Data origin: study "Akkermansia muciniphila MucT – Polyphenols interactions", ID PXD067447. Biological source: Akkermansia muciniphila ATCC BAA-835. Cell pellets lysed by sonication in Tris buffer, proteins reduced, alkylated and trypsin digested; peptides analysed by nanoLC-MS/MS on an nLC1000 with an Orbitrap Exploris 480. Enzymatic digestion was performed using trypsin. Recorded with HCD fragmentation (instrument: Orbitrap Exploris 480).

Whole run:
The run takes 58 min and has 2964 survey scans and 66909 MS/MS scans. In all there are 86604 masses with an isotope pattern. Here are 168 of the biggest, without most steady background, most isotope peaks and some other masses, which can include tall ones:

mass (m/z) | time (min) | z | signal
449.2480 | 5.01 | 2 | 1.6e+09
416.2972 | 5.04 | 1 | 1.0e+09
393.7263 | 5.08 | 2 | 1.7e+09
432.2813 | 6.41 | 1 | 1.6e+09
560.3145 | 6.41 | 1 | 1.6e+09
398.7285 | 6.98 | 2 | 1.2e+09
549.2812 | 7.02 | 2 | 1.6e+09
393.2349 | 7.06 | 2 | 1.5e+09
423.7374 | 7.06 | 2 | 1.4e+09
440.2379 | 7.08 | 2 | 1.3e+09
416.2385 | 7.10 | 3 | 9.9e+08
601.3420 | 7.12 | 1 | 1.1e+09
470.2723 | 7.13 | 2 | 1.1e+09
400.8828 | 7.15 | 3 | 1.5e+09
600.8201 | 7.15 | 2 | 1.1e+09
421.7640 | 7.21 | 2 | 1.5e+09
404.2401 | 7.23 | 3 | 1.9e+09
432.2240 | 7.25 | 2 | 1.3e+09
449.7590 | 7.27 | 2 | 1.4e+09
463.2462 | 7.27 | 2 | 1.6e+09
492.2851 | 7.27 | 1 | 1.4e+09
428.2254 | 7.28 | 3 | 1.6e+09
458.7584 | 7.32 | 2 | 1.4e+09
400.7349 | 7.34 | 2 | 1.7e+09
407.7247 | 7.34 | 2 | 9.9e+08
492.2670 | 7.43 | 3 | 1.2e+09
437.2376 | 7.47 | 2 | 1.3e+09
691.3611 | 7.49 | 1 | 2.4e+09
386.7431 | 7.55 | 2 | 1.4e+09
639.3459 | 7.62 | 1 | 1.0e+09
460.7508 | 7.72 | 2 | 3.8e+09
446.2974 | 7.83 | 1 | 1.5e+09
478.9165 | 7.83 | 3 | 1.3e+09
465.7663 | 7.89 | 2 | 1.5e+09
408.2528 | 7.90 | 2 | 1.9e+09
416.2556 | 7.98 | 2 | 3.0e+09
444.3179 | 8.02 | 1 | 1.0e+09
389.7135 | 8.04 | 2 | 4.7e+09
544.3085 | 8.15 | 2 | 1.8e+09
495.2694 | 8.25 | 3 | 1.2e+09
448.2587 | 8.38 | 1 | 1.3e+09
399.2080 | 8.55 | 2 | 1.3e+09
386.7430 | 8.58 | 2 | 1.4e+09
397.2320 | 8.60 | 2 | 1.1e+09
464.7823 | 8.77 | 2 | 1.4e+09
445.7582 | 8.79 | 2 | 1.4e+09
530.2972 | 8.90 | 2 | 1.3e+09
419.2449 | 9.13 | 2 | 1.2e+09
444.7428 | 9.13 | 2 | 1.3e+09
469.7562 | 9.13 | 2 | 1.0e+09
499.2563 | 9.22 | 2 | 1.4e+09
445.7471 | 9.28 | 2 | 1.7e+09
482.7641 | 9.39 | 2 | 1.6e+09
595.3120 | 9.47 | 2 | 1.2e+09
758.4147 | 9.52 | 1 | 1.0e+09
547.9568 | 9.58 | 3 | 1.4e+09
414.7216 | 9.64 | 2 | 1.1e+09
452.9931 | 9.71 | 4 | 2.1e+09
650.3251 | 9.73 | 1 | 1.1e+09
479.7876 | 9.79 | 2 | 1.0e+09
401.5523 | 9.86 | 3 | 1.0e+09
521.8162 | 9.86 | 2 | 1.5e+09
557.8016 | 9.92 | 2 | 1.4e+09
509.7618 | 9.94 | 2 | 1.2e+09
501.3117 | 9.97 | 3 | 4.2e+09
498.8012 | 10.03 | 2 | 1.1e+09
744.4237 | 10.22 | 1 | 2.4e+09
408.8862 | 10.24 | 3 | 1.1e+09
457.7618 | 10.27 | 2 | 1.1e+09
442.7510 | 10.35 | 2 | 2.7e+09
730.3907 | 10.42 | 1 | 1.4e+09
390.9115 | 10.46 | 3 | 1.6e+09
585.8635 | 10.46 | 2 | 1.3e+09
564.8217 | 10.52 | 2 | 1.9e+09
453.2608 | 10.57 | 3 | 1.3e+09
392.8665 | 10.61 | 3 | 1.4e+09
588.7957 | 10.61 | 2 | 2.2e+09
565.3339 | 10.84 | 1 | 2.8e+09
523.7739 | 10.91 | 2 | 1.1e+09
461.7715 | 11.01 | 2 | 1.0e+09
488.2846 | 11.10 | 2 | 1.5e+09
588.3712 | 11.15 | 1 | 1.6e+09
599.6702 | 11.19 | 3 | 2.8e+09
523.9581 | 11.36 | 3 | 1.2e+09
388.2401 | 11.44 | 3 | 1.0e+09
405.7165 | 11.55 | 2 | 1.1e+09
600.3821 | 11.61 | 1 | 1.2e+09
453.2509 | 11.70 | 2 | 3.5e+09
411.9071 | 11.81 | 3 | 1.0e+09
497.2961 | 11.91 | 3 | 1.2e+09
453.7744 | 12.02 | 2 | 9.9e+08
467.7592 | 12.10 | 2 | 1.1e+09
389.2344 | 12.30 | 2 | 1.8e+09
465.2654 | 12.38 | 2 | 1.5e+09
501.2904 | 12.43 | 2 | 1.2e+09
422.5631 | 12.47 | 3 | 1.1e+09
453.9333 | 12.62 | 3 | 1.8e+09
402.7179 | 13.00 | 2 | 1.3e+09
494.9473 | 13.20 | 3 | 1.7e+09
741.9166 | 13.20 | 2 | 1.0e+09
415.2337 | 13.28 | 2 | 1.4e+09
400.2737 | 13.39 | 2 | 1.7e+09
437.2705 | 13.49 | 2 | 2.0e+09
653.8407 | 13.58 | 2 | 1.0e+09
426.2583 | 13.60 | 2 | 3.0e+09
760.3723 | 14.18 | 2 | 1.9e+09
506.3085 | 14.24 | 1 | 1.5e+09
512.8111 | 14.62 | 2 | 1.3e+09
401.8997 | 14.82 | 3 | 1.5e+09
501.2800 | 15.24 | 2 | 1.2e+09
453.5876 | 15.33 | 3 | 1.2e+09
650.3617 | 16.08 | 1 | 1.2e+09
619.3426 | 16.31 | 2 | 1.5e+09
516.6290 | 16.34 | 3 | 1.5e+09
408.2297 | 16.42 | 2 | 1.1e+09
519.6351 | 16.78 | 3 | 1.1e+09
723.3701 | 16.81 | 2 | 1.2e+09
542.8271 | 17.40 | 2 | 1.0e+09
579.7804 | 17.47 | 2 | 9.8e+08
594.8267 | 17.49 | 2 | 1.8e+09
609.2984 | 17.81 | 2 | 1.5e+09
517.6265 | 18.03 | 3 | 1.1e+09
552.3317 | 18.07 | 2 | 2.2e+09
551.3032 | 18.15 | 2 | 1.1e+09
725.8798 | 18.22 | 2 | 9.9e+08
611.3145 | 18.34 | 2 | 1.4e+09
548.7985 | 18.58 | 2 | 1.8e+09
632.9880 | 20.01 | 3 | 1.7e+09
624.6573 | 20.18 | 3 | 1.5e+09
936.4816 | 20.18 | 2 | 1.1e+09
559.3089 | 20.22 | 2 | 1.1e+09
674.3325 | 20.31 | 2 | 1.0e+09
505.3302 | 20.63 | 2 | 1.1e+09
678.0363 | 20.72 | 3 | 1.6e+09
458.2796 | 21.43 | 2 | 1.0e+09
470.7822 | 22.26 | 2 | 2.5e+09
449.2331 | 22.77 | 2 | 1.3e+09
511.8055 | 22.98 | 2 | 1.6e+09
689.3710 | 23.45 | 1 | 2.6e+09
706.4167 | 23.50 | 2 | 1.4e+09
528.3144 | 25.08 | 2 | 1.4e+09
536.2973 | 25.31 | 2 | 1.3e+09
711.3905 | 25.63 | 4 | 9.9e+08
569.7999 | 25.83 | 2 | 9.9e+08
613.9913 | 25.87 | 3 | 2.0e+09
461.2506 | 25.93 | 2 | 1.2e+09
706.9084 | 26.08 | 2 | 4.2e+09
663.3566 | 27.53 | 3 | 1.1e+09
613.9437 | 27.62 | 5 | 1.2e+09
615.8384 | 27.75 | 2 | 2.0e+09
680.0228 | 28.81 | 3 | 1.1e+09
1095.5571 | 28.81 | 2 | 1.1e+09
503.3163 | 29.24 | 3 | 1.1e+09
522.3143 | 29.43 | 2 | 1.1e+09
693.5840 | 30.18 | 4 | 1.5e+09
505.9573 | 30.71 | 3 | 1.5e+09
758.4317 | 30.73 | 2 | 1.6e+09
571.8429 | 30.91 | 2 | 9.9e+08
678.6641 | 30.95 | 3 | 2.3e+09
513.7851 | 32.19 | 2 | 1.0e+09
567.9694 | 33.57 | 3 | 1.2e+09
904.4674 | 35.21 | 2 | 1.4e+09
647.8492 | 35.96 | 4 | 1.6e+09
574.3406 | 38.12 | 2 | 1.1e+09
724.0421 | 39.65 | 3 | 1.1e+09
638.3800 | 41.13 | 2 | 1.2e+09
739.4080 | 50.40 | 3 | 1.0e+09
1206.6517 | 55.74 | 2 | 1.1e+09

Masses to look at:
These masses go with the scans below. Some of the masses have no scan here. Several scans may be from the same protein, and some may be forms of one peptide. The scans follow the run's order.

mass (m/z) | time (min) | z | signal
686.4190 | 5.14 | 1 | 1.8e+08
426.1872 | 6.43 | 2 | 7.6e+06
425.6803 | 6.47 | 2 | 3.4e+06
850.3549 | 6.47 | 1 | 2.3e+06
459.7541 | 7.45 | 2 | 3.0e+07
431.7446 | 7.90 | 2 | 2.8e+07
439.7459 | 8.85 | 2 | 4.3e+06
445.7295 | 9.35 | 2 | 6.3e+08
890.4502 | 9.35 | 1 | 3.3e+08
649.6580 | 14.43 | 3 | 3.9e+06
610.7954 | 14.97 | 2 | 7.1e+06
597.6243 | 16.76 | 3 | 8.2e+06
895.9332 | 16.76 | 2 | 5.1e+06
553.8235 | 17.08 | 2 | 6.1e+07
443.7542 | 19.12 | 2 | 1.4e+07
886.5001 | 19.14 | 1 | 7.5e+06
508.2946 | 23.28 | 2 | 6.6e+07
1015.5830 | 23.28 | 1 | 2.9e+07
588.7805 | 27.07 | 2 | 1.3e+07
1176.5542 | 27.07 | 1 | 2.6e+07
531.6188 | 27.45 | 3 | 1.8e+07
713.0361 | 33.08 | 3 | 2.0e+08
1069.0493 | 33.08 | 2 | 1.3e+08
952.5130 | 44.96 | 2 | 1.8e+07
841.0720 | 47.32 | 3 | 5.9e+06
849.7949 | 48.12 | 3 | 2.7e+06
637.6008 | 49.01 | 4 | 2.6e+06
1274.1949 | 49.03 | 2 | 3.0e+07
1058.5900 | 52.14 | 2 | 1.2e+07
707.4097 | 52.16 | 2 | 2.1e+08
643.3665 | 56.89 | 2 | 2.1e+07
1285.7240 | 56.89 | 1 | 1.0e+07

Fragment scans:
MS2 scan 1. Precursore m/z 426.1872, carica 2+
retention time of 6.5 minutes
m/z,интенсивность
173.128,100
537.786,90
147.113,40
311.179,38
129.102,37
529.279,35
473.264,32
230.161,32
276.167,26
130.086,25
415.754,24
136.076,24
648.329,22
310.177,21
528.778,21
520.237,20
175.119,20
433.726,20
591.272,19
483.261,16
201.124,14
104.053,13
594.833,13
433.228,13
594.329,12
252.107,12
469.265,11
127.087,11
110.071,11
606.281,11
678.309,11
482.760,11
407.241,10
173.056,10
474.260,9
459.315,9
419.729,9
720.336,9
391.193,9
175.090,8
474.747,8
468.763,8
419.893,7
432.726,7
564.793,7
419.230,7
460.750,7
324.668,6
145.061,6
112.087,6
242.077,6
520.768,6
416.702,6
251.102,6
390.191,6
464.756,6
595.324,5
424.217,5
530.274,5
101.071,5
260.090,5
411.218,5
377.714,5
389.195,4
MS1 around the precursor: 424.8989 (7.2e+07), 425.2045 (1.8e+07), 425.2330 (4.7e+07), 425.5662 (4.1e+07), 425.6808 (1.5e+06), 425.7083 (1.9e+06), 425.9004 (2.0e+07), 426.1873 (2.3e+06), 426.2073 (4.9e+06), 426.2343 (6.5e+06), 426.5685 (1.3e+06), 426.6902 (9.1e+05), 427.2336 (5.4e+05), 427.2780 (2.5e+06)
Likeliest peptide: DGSAEDTR via the M+1 peak
Posterior probability: 0.85
Other candidates: another sequence or form 0.15
Peak assignments:
175.119	y1
276.167	y2
391.193	y3
520.237	y4
591.272	y5
678.309	y6
173.056	b2
260.090	b3
252.107	y4-NH3++
242.077	b3-H2O
145.061	a2
112.087	R-NH3 immonium

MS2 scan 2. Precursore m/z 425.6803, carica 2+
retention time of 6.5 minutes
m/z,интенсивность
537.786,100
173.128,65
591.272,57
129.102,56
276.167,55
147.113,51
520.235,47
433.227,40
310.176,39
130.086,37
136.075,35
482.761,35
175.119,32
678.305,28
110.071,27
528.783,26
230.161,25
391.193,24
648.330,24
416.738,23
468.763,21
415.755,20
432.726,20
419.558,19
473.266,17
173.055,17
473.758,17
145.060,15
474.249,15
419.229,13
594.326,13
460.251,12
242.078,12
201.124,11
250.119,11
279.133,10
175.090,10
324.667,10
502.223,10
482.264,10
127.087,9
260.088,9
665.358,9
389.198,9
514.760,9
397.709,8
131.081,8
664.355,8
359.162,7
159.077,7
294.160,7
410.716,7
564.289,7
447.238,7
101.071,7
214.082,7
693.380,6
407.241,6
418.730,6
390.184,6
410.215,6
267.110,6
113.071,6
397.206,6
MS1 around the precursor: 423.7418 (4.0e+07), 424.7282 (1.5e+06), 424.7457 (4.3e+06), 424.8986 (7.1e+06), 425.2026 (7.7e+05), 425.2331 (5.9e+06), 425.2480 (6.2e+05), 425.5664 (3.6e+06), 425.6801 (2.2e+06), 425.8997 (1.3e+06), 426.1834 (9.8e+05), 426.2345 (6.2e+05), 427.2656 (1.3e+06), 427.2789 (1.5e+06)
Likeliest peptide: DGSAEDTR
Posterior probability: 0.99
Peak assignments:
175.119	y1
276.167	y2
391.193	y3
520.235	y4
591.272	y5
678.305	y6
173.055	b2
260.088	b3
502.223	y4-H2O
359.162	y7-H2O++
242.078	b3-H2O
145.060	a2

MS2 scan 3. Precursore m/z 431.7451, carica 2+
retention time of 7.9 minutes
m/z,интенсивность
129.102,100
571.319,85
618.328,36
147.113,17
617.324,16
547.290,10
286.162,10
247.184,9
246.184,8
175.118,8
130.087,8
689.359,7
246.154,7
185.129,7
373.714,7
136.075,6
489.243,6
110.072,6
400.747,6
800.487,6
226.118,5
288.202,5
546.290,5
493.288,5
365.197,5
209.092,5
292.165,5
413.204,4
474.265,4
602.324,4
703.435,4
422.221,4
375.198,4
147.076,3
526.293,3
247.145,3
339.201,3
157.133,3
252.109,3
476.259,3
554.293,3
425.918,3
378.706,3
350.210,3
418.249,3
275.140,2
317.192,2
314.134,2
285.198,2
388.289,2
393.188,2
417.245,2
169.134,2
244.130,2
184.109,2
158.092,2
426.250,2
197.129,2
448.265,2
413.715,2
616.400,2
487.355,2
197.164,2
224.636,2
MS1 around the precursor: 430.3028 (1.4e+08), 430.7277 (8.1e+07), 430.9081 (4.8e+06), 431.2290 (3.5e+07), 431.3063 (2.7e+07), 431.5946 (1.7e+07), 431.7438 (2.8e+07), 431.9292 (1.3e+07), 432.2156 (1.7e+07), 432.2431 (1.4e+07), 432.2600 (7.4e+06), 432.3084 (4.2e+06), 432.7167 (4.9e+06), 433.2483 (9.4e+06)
Likeliest peptide: YKPVEAR
Posterior probability: 0.95
Peak assignments:
175.118	y1
246.154	y2
375.198	y3
474.265	y4
571.319	y5
286.162	y5++
350.210	y6++
292.165	b2
617.324	b5
158.092	y1-NH3
554.293	y5-NH3
275.140	b2-NH3
136.075	Y immonium
Probable co-eluting peptide: KINHPSEVLKK, 3+, precursor 431.59. Ions: y1 147.113, y3 388.289, y4 487.355, b4 493.288, y5 616.400, y6 703.435, y7 800.487

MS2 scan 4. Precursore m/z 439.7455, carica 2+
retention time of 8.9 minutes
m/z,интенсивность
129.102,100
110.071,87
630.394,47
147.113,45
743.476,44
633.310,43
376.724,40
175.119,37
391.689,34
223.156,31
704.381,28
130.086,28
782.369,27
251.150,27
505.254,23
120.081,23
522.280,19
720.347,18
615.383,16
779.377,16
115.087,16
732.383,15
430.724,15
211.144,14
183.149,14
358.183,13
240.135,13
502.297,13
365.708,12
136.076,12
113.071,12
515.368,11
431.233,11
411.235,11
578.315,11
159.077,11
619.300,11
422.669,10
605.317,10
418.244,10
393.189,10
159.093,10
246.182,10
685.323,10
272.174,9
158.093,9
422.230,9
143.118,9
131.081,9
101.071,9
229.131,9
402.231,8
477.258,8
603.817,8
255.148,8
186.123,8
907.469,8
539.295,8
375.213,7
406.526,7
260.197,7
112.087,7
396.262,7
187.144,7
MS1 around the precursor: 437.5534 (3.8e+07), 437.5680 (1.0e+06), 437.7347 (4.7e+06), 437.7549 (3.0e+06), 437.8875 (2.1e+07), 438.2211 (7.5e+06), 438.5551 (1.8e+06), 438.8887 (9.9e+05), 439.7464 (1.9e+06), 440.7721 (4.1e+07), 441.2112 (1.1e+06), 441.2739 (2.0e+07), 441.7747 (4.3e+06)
Likeliest peptide: RSNFQVK
Posterior probability: 0.65
Other candidates: another sequence or form 0.35
Peak assignments:
147.113	y1
246.182	y2
358.183	b3
505.254	b4
633.310	b5
732.383	b6
129.102	y1-H2O
130.086	y1-NH3
704.381	y6-H2O
477.258	a4
605.317	a5
431.233	precursor-NH3++
101.071	Q immonium
112.087	R-NH3 immonium
120.081	F immonium

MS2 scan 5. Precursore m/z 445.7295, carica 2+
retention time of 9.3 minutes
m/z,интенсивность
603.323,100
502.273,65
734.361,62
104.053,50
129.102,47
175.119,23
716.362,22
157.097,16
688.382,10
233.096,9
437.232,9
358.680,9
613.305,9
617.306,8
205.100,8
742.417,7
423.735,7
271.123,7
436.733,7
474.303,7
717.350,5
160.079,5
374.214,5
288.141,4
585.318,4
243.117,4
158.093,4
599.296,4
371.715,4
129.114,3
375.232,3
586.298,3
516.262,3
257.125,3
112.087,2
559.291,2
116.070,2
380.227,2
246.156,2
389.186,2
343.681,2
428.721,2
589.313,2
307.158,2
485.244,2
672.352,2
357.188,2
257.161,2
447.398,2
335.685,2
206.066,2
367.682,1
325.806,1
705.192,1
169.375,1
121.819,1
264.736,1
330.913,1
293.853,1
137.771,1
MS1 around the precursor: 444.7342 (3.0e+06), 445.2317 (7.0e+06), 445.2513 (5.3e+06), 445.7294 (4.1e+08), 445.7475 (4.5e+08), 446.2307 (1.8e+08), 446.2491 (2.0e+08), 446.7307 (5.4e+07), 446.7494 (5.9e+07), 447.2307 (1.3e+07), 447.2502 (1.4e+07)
Likeliest peptide: GVMTGAQAR
Posterior probability: 0.99
Peak assignments:
175.119	y1
246.156	y2
374.214	y3
502.273	y5
603.323	y6
734.361	y7
367.682	y7++
157.097	b2
288.141	b3
389.186	b4
158.093	y1-NH3
357.188	y3-NH3
485.244	y5-NH3
586.298	y6-NH3
358.680	y7-H2O++
129.102	a2
205.100	int. MT-CO
233.096	int. MT
257.125	int. GAQ
104.053	M immonium
112.087	R-NH3 immonium
129.114	R immonium
Probable co-eluting peptide: MREVTVR, 2+, precursor 445.75. Ions: y3 375.232, y4 474.303, b4 516.262, b5 617.306

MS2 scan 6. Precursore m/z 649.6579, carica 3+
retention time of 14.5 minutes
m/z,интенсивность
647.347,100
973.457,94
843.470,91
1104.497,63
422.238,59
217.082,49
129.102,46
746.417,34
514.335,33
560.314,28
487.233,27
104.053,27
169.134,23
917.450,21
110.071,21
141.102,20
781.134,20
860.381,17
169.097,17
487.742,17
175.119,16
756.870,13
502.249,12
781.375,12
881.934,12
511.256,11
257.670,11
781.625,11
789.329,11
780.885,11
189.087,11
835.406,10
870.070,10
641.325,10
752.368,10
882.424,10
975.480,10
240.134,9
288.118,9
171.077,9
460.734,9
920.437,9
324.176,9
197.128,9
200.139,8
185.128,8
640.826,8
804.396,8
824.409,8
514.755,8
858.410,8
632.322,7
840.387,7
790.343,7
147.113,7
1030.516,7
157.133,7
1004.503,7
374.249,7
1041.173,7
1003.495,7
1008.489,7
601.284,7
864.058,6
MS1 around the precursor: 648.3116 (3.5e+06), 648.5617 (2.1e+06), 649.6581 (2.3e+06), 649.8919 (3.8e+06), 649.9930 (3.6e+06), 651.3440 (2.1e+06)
Likeliest peptide: IADDRSVTDMPVSGEAKR
Posterior probability: 0.99
Peak assignments:
175.119	y1
374.249	y3
560.314	y5
647.347	y6
324.176	y6++
746.417	y7
843.470	y8
422.238	y8++
824.409	y15++
881.934	y16++
917.450	y17++
185.128	b2
973.457	b9
487.233	b9++
1104.497	b10
601.284	b11++
157.133	a2
169.134	int. PV-CO
189.087	int. TD-CO
197.128	int. PV
200.139	int. AK
217.082	int. TD
104.053	M immonium

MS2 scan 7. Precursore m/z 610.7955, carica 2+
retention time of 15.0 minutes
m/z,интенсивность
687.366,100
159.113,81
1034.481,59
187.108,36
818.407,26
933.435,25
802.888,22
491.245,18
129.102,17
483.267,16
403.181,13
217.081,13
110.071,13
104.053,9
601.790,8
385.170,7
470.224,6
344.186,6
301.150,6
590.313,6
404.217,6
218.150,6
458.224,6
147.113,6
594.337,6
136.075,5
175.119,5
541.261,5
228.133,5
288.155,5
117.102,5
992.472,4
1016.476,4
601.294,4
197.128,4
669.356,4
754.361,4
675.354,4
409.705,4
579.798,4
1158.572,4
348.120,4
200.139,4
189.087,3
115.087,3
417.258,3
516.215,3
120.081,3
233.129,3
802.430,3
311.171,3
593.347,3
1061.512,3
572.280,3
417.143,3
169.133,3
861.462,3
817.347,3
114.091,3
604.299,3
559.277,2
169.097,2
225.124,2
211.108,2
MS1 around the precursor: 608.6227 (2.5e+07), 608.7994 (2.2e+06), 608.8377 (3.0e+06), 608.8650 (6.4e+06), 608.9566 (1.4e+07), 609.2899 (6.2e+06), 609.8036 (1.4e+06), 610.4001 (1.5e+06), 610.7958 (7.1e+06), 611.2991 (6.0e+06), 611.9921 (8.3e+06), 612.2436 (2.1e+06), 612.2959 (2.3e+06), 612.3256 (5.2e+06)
Likeliest peptide: SVTDMPVSGEAK
Posterior probability: 0.99
Peak assignments:
147.113	y1
218.150	y2
404.217	y4
491.245	y5
590.313	y6
687.366	y7
344.186	y7++
818.407	y8
409.705	y8++
933.435	y9
1034.481	y10
187.108	b2
288.155	b3
403.181	b4
129.102	y1-H2O
200.139	y2-H2O
669.356	y7-H2O
1016.476	y10-H2O
169.097	b2-H2O
385.170	b4-H2O
516.215	b5-H2O
159.113	a2
601.790	precursor-H2O++
169.133	int. PV-CO
189.087	int. TD-CO
197.128	int. PV
217.081	int. TD
348.120	int. TDM
470.224	int. PVSGE
541.261	int. PVSGEA
104.053	M immonium

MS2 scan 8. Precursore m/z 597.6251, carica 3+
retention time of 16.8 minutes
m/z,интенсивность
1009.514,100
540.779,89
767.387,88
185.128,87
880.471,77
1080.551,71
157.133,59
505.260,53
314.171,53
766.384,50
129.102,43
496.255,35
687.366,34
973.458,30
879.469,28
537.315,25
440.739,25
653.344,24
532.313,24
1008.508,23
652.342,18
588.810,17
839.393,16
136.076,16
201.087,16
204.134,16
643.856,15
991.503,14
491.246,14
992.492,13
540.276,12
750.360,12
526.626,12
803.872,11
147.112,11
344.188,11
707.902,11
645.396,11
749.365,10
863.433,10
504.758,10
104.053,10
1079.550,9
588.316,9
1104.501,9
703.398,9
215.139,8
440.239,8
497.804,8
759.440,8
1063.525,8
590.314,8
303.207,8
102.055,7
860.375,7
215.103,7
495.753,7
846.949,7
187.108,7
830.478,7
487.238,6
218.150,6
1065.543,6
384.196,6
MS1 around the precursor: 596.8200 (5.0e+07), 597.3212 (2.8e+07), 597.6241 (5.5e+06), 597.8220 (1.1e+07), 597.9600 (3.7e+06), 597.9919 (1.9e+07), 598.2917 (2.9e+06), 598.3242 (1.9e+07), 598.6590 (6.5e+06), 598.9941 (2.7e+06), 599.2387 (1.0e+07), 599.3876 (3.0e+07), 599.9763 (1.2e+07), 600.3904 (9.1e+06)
Relative to scan 6, the neutral mass is about 156.10 Da lighter. Recurring here: scan 6's b2, b9, b9++ and b10. Shifted by that mass, divided by the ion's charge: that scan's y3 to 218.150 (y2 here), y6 to 491.246 (y5 here), y7 to 590.314 (y6 here), y8 to 687.366 (y7 here), y8++ to 344.188 (y7++ here).
Likeliest peptide: IADDRSVTDMPVSGEAK
Posterior probability: 0.99
Peak assignments:
147.112	y1
218.150	y2
491.246	y5
590.314	y6
687.366	y7
344.188	y7++
803.872	y15++
839.393	y16++
185.128	b2
973.458	b9
487.238	b9++
1104.501	b10
129.102	y1-H2O
157.133	a2
102.055	E immonium
104.053	M immonium
Probable co-eluting peptide: VDYKVDKNANISAAVGK, 3+, precursor 597.99. Ions: y2 204.134, b2 215.103, y6 532.313, y7 645.396, y8 759.440, y9 830.478

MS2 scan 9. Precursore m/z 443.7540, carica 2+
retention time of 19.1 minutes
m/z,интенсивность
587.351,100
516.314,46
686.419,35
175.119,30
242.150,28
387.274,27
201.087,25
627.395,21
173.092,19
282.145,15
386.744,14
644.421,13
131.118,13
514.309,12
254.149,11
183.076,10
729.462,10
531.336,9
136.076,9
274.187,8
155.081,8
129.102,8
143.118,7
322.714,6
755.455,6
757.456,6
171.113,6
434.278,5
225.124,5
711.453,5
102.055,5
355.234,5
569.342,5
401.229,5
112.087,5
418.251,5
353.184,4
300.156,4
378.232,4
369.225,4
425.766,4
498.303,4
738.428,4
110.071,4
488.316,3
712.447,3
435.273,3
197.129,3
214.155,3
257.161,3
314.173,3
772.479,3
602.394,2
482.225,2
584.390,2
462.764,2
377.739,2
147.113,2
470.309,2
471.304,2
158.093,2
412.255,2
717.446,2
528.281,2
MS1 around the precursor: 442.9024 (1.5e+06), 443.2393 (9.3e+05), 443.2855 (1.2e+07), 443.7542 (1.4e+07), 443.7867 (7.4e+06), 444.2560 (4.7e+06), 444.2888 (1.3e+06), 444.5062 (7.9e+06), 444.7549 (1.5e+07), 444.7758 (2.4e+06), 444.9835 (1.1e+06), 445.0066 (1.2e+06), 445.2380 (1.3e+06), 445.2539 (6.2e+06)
Likeliest peptide: EAVAELVR
Posterior probability: 0.99
Peak assignments:
175.119	y1
274.187	y2
387.274	y3
516.314	y4
587.351	y5
686.419	y6
757.456	y7
201.087	b2
300.156	b3
158.093	y1-NH3
257.161	y2-NH3
498.303	y4-H2O
569.342	y5-H2O
183.076	b2-H2O
282.145	b3-H2O
353.184	b4-H2O
482.225	b5-H2O
102.055	a1
173.092	a2
143.118	int. AV-CO
171.113	int. AV
242.150	int. AVA
314.173	int. AEL
112.087	R-NH3 immonium

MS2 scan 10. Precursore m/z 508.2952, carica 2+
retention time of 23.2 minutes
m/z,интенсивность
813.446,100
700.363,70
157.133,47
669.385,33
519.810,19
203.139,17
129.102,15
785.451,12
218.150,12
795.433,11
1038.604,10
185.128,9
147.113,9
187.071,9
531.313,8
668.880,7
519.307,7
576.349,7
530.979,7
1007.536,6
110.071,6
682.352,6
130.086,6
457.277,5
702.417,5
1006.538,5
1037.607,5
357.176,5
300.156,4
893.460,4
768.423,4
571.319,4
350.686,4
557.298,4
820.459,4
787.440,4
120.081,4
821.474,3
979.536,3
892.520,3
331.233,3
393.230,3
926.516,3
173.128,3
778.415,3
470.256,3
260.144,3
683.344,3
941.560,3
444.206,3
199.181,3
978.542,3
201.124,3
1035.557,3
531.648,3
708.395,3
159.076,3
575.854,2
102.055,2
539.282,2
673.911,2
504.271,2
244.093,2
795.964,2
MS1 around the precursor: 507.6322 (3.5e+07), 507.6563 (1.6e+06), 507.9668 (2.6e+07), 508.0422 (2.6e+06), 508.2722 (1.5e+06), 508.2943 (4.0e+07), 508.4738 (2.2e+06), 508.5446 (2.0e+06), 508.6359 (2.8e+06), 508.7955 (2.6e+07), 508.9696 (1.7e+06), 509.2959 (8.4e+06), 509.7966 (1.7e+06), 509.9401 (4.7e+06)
Likeliest peptide: KQSIGGELLA
Posterior probability: 0.99
Peak assignments:
203.139	y2
457.277	b4
571.319	b6
700.363	b7
350.686	b7++
813.446	b8
185.128	y2-H2O
682.352	b7-H2O
795.433	b8-H2O
785.451	a8
244.093	int. GGE
300.156	int. GEL
357.176	int. IGGE
102.055	E immonium

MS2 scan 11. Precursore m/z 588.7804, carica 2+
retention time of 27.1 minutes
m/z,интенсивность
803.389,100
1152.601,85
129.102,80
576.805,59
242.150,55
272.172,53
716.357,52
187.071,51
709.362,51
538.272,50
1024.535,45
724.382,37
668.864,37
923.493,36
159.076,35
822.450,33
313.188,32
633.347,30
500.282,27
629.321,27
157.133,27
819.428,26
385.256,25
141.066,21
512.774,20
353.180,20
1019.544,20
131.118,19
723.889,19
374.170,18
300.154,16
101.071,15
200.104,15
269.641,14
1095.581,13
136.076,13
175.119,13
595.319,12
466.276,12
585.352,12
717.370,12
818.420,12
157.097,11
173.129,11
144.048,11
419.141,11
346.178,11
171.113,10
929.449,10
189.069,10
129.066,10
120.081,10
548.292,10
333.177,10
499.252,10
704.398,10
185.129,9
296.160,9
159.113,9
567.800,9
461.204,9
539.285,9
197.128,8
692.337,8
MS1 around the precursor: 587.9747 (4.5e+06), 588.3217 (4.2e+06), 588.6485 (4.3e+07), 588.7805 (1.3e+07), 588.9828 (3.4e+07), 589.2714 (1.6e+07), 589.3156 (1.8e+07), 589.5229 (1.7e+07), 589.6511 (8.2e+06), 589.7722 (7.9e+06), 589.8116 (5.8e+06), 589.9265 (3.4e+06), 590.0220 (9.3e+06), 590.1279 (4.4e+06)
Likeliest peptide: (pyro)-QYVSSEDIPR
Posterior probability: 0.99
Peak assignments:
175.119	y1
272.172	y2
385.256	y3
500.282	y4
629.321	y5
716.357	y6
803.389	y7
374.170	b3
461.204	b4
346.178	a3
419.141	int. SSED
101.071	Q immonium
136.076	Y immonium
Probable co-eluting peptide: GELQAIGATTLNEYRK, 3+, precursor 588.65. Ions: b2 187.071, b3 300.154, y3 466.276, b5 499.252, y4 595.319, y5 709.362, y6 822.450, y7 923.493, y9 1095.581, y10 1152.601

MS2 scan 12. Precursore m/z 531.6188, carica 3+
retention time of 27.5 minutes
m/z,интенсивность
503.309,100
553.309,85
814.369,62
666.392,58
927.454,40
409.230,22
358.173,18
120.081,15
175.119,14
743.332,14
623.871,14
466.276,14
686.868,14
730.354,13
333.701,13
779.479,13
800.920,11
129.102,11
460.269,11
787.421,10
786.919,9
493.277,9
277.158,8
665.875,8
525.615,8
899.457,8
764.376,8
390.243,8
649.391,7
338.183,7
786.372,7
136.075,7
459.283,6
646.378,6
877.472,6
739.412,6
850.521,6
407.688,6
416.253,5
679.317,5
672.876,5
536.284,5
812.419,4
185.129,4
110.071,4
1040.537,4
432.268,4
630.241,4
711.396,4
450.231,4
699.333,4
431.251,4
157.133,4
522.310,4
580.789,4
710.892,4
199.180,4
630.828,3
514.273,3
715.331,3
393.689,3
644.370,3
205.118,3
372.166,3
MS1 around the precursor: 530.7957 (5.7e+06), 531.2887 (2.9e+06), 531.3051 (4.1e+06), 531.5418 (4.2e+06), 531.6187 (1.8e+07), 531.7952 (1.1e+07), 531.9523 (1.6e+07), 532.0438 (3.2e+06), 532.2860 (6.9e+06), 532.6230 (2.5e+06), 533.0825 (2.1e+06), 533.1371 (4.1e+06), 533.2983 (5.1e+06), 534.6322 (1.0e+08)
Likeliest peptide: DGEDRGLALLSKYR
Posterior probability: 0.99
Peak assignments:
175.119	y1
338.183	y2
466.276	y3
553.309	y4
277.158	y4++
666.392	y5
333.701	y5++
779.479	y6
390.243	y6++
850.521	y7
646.378	y11++
431.251	y11+++
710.892	y12++
739.412	y13++
493.277	y13+++
743.332	b7
372.166	b7++
814.369	b8
407.688	b8++
927.454	b9
1040.537	b10
536.284	y4-NH3
786.372	a8
899.457	a9
525.615	precursor-H2O+++
157.133	int. LA-CO
185.129	int. LA
136.075	Y immonium
711.396	y12++ 13C

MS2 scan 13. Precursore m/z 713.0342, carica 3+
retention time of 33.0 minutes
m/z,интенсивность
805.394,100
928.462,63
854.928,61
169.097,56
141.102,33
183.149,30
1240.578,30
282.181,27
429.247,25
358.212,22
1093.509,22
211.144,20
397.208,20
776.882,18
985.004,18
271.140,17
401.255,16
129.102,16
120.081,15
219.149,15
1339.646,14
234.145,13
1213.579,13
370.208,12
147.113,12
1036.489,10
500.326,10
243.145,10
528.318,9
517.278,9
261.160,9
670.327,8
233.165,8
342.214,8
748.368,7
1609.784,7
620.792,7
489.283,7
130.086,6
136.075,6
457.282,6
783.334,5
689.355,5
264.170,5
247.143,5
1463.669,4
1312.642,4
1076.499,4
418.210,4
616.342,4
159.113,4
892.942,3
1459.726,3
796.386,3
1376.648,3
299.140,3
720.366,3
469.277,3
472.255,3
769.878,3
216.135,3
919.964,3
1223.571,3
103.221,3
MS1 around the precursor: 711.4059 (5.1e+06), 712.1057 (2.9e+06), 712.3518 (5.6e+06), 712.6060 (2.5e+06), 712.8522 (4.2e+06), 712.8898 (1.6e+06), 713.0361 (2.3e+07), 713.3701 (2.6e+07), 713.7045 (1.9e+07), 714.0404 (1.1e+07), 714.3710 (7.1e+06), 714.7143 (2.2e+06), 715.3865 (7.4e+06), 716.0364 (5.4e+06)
Likeliest peptide: LFPNLYHFEEYGVPQKR
Posterior probability: 0.80
Other candidates: another sequence or form 0.20
Peak assignments:
528.318	y4
776.882	y12++
261.160	b2
358.212	b3
472.255	b4
1609.784	b13
805.394	b13++
796.386	b13-H2O++
233.165	a2
120.081	F immonium
136.075	Y immonium

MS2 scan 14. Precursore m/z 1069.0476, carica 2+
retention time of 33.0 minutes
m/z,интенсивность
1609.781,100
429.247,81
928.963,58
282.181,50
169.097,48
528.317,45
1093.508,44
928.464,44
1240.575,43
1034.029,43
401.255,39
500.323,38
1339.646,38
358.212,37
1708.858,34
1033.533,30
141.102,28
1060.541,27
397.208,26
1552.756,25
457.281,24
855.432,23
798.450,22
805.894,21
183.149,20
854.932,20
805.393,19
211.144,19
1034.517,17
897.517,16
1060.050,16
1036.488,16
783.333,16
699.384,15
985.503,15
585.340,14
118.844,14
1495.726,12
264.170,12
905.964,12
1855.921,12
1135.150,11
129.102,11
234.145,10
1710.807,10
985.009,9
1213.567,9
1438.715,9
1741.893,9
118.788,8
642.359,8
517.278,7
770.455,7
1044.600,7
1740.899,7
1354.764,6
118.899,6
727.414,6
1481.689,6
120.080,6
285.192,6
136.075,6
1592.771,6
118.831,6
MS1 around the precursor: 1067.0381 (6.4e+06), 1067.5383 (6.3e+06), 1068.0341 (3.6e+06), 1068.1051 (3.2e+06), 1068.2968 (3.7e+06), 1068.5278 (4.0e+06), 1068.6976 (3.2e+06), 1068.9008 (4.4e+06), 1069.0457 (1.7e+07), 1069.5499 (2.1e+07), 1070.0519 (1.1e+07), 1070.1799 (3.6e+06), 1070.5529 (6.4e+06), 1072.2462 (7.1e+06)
Likeliest peptide: LFPNLYHFEEYGVPQKR
Posterior probability: 0.60
Other candidates: another sequence or form 0.40
Peak assignments:
528.317	y4
1552.756	y12
358.212	b3
585.340	b5
1609.781	b13
805.393	b13++
1592.771	b13-NH3
1060.050	precursor-H2O++
1060.541	precursor-NH3++
120.080	F immonium
136.075	Y immonium
805.894	b13++ 13C

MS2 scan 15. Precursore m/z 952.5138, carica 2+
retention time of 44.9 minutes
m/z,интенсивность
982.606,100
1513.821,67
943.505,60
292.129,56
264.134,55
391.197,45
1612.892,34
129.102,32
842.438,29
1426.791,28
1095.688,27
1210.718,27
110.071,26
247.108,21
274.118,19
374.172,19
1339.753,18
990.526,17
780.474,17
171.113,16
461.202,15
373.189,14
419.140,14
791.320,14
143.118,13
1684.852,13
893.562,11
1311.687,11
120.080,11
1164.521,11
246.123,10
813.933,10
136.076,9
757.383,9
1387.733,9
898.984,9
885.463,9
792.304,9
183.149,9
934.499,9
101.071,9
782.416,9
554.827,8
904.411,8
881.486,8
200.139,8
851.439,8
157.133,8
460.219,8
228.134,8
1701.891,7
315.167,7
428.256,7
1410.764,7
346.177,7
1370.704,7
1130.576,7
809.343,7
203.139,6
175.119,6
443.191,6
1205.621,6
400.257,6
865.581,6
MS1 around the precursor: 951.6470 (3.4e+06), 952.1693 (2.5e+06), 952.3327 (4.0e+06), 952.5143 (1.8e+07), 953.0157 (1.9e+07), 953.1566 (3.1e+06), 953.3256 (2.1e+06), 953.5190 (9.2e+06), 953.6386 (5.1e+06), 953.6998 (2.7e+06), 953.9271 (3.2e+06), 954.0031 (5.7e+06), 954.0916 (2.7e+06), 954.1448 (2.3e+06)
Likeliest peptide: QYVSSEDIPRVLSGLGIA
Posterior probability: 0.99
Peak assignments:
203.139	y2
982.606	y10
1095.688	y11
1210.718	y12
1339.753	y13
1426.791	y14
1513.821	y15
1612.892	y16
292.129	b2
391.197	b3
1387.733	b12
1701.891	b16
851.439	b16++
274.118	b2-H2O
373.189	b3-H2O
374.172	b3-NH3
460.219	b4-H2O
461.202	b4-NH3
791.320	b7-H2O
792.304	b7-NH3
904.411	b8-H2O
1370.704	b12-NH3
757.383	b14-H2O++
813.933	b15-H2O++
1684.852	b16-NH3
842.438	b16-H2O++
898.984	b17-H2O++
101.071	a1
264.134	a2
943.505	precursor-H2O++
143.118	int. GL-CO
171.113	int. GL
228.134	int. GLG
315.167	int. SGLG
419.140	int. SSED
136.076	Y immonium

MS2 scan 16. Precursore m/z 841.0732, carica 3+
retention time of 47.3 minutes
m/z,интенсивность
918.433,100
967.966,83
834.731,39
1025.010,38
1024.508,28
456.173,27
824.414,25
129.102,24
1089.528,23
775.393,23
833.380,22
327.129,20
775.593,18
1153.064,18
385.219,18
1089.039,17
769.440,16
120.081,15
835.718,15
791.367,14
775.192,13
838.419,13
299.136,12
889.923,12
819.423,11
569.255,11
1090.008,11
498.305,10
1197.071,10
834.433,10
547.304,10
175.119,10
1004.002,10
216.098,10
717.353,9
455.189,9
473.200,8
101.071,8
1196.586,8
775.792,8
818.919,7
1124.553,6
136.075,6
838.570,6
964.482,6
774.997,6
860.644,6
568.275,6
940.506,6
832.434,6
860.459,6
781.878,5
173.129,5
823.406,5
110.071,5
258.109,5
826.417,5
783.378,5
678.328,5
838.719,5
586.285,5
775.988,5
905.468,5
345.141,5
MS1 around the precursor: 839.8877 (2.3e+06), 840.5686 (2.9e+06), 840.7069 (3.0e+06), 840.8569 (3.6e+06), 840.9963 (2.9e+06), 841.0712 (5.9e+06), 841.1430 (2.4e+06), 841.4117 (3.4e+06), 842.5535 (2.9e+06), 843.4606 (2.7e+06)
Likeliest peptide: QSGAEIVGLCEMGGEAAVRDLQMR via the M+1 peak
Posterior probability: 0.99
Peak assignments:
175.119	y1
547.304	y4
717.353	y13++
781.878	y14++
833.380	y15++
889.923	y16++
918.433	y17++
967.966	y18++
1024.508	y19++
1089.039	y20++
1124.553	y21++
1153.064	y22++
1196.586	y23++
216.098	b2
473.200	b5
586.285	b6
327.129	b4-NH3
455.189	b5-H2O
456.173	b5-NH3
568.275	b6-H2O
569.255	b6-NH3
101.071	a1
834.731	precursor-H2O+++
258.109	int. GAE
345.141	int. SGAE
385.219	int. RDL
1025.010	y19++ 13C

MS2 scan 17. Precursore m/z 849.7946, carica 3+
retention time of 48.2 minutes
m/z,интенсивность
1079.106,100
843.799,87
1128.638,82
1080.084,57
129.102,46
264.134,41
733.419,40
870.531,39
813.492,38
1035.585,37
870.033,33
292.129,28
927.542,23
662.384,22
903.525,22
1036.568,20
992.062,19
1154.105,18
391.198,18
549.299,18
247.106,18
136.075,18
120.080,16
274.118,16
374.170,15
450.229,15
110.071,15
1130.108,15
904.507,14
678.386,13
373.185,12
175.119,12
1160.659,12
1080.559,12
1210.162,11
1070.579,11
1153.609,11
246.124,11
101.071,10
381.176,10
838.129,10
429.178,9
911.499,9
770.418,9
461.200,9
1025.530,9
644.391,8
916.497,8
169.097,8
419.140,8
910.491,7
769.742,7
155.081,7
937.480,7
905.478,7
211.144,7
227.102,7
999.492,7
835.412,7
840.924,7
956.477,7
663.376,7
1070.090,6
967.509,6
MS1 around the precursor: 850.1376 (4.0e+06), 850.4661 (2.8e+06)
Likeliest peptide: QYVSSEDIPRVLSGLGIAIVSTSR
Posterior probability: 0.99
Peak assignments:
175.119	y1
450.229	y4
549.299	y5
662.384	y6
733.419	y7
903.525	y9
1160.659	y12
813.492	y16++
870.033	y17++
927.542	y18++
992.062	y19++
1035.585	y20++
1079.106	y21++
1128.638	y22++
1210.162	y23++
292.129	b2
391.198	b3
1070.090	y21-H2O++
1070.579	y21-NH3++
274.118	b2-H2O
373.185	b3-H2O
374.170	b3-NH3
461.200	b4-NH3
101.071	a1
264.134	a2
843.799	precursor-H2O+++
211.144	int. IP
419.140	int. SSED
136.075	Y immonium
870.531	y17++ 13C

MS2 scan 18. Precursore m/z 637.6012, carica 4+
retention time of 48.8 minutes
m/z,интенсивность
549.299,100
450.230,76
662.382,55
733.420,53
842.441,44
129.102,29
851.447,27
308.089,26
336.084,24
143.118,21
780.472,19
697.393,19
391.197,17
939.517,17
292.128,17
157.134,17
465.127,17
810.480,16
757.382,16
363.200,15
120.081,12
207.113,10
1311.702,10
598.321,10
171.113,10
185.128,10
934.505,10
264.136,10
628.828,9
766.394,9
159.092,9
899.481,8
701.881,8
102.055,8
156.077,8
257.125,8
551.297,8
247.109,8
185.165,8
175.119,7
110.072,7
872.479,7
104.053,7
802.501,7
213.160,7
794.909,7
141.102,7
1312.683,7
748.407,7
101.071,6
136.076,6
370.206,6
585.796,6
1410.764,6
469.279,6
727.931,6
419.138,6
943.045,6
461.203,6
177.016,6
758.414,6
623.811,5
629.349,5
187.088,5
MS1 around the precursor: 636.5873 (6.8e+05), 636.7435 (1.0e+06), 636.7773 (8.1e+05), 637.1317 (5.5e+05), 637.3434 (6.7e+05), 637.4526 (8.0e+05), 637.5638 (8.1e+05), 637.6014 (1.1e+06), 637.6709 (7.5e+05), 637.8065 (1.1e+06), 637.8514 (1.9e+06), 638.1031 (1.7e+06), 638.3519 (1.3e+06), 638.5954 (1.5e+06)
Same neutral mass as scan 17, in a different charge state. The peaks in common include that scan's b2, b3, y1, y4, y5, y6 and y7.
Likeliest peptide: QYVSSEDIPRVLSGLGIAIVSTSR
Posterior probability: 0.90
Peak assignments:
175.119	y1
363.200	y3
450.230	y4
549.299	y5
662.382	y6
733.420	y7
292.128	b2
391.197	b3
766.394	b14++
851.447	b16++
461.203	b4-NH3
757.382	b14-H2O++
842.441	b16-H2O++
899.481	b17-NH3++
934.505	b18-H2O++
101.071	a1
264.136	a2
143.118	int. GL-CO
157.134	int. IA-CO
171.113	int. GL
185.128	int. IA
185.165	int. VL-CO
213.160	int. VL
419.138	int. SSED
102.055	E immonium
136.076	Y immonium

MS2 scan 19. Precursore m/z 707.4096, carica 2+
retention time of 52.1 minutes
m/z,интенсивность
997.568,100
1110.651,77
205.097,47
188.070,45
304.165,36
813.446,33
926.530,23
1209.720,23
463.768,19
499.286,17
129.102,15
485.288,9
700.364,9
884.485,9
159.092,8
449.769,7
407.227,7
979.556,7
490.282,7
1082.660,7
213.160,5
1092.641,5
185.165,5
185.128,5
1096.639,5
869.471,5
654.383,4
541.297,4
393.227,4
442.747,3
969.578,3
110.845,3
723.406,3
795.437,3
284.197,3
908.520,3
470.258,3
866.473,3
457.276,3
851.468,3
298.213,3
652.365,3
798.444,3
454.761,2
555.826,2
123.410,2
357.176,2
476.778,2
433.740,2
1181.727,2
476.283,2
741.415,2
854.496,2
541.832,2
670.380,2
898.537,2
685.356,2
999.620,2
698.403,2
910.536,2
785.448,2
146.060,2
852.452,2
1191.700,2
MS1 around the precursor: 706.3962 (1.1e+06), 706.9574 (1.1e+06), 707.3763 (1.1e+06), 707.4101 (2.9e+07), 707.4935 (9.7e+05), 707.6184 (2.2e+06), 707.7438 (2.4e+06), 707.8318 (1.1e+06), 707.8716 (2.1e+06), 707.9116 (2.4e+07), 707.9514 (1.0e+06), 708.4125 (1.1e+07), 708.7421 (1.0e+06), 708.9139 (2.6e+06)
Relative to scan 10, this peptide measures about 398.23 Da heavier. The peaks in common include scan 10's b4, b7 and b8.
Likeliest peptide: KQSIGGELLALVW
Posterior probability: 0.99
Peak assignments:
205.097	y1
304.165	y2
457.276	b4
700.364	b7
813.446	b8
407.227	b8++
926.530	b9
463.768	b9++
997.568	b10
499.286	b10++
1110.651	b11
555.826	b11++
1209.720	b12
795.437	b8-H2O
908.520	b9-H2O
454.761	b9-H2O++
979.556	b10-H2O
490.282	b10-H2O++
1092.641	b11-H2O
1191.700	b12-H2O
785.448	a8
898.537	a9
969.578	a10
1082.660	a11
1181.727	a12
698.403	precursor-H2O++
185.128	int. LA
185.165	int. LV-CO
213.160	int. LV
284.197	int. ALV
298.213	int. LLA
357.176	int. IGGE
159.092	W immonium

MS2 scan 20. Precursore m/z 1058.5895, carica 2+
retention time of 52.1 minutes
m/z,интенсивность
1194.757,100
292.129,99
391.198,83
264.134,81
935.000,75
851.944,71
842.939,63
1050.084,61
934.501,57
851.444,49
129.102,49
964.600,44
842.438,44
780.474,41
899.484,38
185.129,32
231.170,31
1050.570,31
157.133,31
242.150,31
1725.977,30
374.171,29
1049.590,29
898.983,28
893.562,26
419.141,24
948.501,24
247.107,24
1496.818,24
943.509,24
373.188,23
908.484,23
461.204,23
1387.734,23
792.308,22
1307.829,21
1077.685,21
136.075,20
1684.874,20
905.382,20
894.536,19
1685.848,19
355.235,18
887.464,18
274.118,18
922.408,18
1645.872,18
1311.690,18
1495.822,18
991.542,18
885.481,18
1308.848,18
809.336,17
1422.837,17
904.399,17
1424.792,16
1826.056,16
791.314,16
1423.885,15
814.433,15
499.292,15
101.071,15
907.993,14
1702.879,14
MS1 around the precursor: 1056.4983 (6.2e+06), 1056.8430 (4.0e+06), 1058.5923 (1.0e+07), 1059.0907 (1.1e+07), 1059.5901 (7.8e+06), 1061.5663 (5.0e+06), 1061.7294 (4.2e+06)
Compared with scan 15, the neutral mass is about 212.15 Da heavier. The peaks in common include scan 15's b2, b3, b12 and b16++. Shifted by that mass: scan 15's y10 to 1194.757 (y12 here), y11 to 1307.829 (y13 here), y15 to 1725.977 (y17 here).
Likeliest peptide: QYVSSEDIPRVLSGLGIAIV
Posterior probability: 0.90
Peak assignments:
231.170	y2
1194.757	y12
1307.829	y13
1725.977	y17
292.129	b2
391.198	b3
809.336	b7
922.408	b8
1387.734	b12
851.444	b16++
907.993	b17++
943.509	b18++
274.118	b2-H2O
373.188	b3-H2O
374.171	b3-NH3
461.204	b4-NH3
791.314	b7-H2O
792.308	b7-NH3
904.399	b8-H2O
905.382	b8-NH3
814.433	b15-NH3++
1684.874	b16-NH3
842.438	b16-H2O++
842.939	b16-NH3++
898.983	b17-H2O++
899.484	b17-NH3++
934.501	b18-H2O++
935.000	b18-NH3++
991.542	b19-NH3++
101.071	a1
264.134	a2
1049.590	precursor-H2O++
1050.084	precursor-NH3++
157.133	int. IA-CO
185.129	int. IA
242.150	int. GIA
355.235	int. LGIA
419.141	int. SSED
136.075	Y immonium
851.944	b16++ 13C

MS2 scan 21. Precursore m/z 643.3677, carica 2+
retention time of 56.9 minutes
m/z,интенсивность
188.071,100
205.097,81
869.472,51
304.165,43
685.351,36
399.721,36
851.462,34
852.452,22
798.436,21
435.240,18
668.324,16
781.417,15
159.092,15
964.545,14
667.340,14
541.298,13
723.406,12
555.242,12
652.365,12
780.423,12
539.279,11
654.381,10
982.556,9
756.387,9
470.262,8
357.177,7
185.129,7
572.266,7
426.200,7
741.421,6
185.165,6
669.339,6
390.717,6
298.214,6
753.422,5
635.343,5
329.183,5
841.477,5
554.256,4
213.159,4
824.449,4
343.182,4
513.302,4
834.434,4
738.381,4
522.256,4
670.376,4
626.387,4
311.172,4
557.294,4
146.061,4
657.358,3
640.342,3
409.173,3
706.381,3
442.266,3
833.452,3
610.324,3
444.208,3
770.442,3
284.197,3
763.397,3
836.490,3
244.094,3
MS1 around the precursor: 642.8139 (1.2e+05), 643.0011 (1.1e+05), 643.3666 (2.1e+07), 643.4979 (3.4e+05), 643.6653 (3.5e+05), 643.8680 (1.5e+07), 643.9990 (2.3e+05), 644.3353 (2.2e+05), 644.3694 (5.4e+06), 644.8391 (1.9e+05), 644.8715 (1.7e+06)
Against scan 19, this peptide measures about 128.08 Da lighter. Recurring here: scan 19's y1 and y2. Shifted by that mass: that scan's b4 to 329.183 (b3 here), b7 to 572.266 (b6 here), b8 to 685.351 (b7 here), b9 to 798.436 (b8 here), b10 to 869.472 (b9 here).
Likeliest peptide: QSIGGELLALVW
Posterior probability: 0.90
Peak assignments:
205.097	y1
304.165	y2
329.183	b3
572.266	b6
685.351	b7
798.436	b8
869.472	b9
982.556	b10
311.172	b3-H2O
426.200	b5-NH3
554.256	b6-H2O
555.242	b6-NH3
667.340	b7-H2O
668.324	b7-NH3
780.423	b8-H2O
851.462	b9-H2O
852.452	b9-NH3
964.545	b10-H2O
657.358	a7
770.442	a8
841.477	a9
185.129	int. LA
185.165	int. LV-CO
213.159	int. LV
244.094	int. GGE
284.197	int. ALV
298.214	int. LLA
357.177	int. IGGE
159.092	W immonium

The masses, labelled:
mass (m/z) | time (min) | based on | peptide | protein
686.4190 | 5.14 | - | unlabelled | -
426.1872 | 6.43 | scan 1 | DGSAEDTR via the M+1 peak | Endonuclease/exonuclease/phosphatase (B2ULF2)
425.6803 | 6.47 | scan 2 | DGSAEDTR | Endonuclease/exonuclease/phosphatase (B2ULF2)
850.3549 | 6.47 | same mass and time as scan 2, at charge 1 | DGSAEDTR | Endonuclease/exonuclease/phosphatase (B2ULF2)
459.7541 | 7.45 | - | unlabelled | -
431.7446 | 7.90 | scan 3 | YKPVEAR | Endonuclease/exonuclease/phosphatase (B2ULF2)
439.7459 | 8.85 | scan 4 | RSNFQVK (uncertain) | Endonuclease/exonuclease/phosphatase (B2ULF2), if the peptide is right
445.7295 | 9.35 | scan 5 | GVMTGAQAR | rpsH
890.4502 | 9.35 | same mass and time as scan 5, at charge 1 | GVMTGAQAR | rpsH
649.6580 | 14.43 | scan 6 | IADDRSVTDMPVSGEAKR | Endonuclease/exonuclease/phosphatase (B2ULF2)
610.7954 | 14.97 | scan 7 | SVTDMPVSGEAK | Endonuclease/exonuclease/phosphatase (B2ULF2)
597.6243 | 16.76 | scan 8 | IADDRSVTDMPVSGEAK | Endonuclease/exonuclease/phosphatase (B2ULF2)
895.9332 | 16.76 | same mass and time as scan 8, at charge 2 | IADDRSVTDMPVSGEAK | Endonuclease/exonuclease/phosphatase (B2ULF2)
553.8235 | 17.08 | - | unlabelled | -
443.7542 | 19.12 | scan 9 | EAVAELVR | Endonuclease/exonuclease/phosphatase (B2ULF2)
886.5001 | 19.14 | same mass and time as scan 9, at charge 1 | EAVAELVR | Endonuclease/exonuclease/phosphatase (B2ULF2)
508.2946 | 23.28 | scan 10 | KQSIGGELLA | rpsH
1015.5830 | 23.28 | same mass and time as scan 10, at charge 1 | KQSIGGELLA | rpsH
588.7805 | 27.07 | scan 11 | (pyro)-QYVSSEDIPR | rpsH
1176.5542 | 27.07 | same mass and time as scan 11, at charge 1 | (pyro)-QYVSSEDIPR | rpsH
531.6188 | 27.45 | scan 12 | DGEDRGLALLSKYR | Endonuclease/exonuclease/phosphatase (B2ULF2)
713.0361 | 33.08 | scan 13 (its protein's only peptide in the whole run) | LFPNLYHFEEYGVPQKR (uncertain) | haeIIIM, if the peptide is right (rests on one peptide)
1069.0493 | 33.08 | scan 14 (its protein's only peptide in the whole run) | LFPNLYHFEEYGVPQKR (uncertain) | haeIIIM, if the peptide is right (rests on one peptide)
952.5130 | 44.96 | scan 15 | QYVSSEDIPRVLSGLGIA | rpsH
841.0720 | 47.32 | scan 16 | QSGAEIVGLCEMGGEAAVRDLQMR via the M+1 peak | Endonuclease/exonuclease/phosphatase (B2ULF2)
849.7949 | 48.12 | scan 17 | QYVSSEDIPRVLSGLGIAIVSTSR | rpsH
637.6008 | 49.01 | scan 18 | QYVSSEDIPRVLSGLGIAIVSTSR | rpsH
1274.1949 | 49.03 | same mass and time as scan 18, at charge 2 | QYVSSEDIPRVLSGLGIAIVSTSR | rpsH
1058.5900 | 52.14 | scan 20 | QYVSSEDIPRVLSGLGIAIV | rpsH
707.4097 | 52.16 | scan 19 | KQSIGGELLALVW | rpsH
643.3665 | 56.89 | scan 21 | QSIGGELLALVW | rpsH
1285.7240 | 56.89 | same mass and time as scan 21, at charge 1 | QSIGGELLALVW | rpsH

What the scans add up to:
- Scans 1, 2, 3, 6, 7, 8, 9, 12 and 16: 8 peptides of Endonuclease/exonuclease/phosphatase (Amuc_1518, B2ULF2). These scans cover residues 90-128, 145-176 and 211-218 of its 336 residues. Scan 4 may belong here too.
- Scans 5, 10, 11, 15, 17, 18, 19, 20 and 21: 8 peptides of Small ribosomal subunit protein uS8 (rpsH, B2UQM4). These scans cover residues 88-133 of its 133 residues.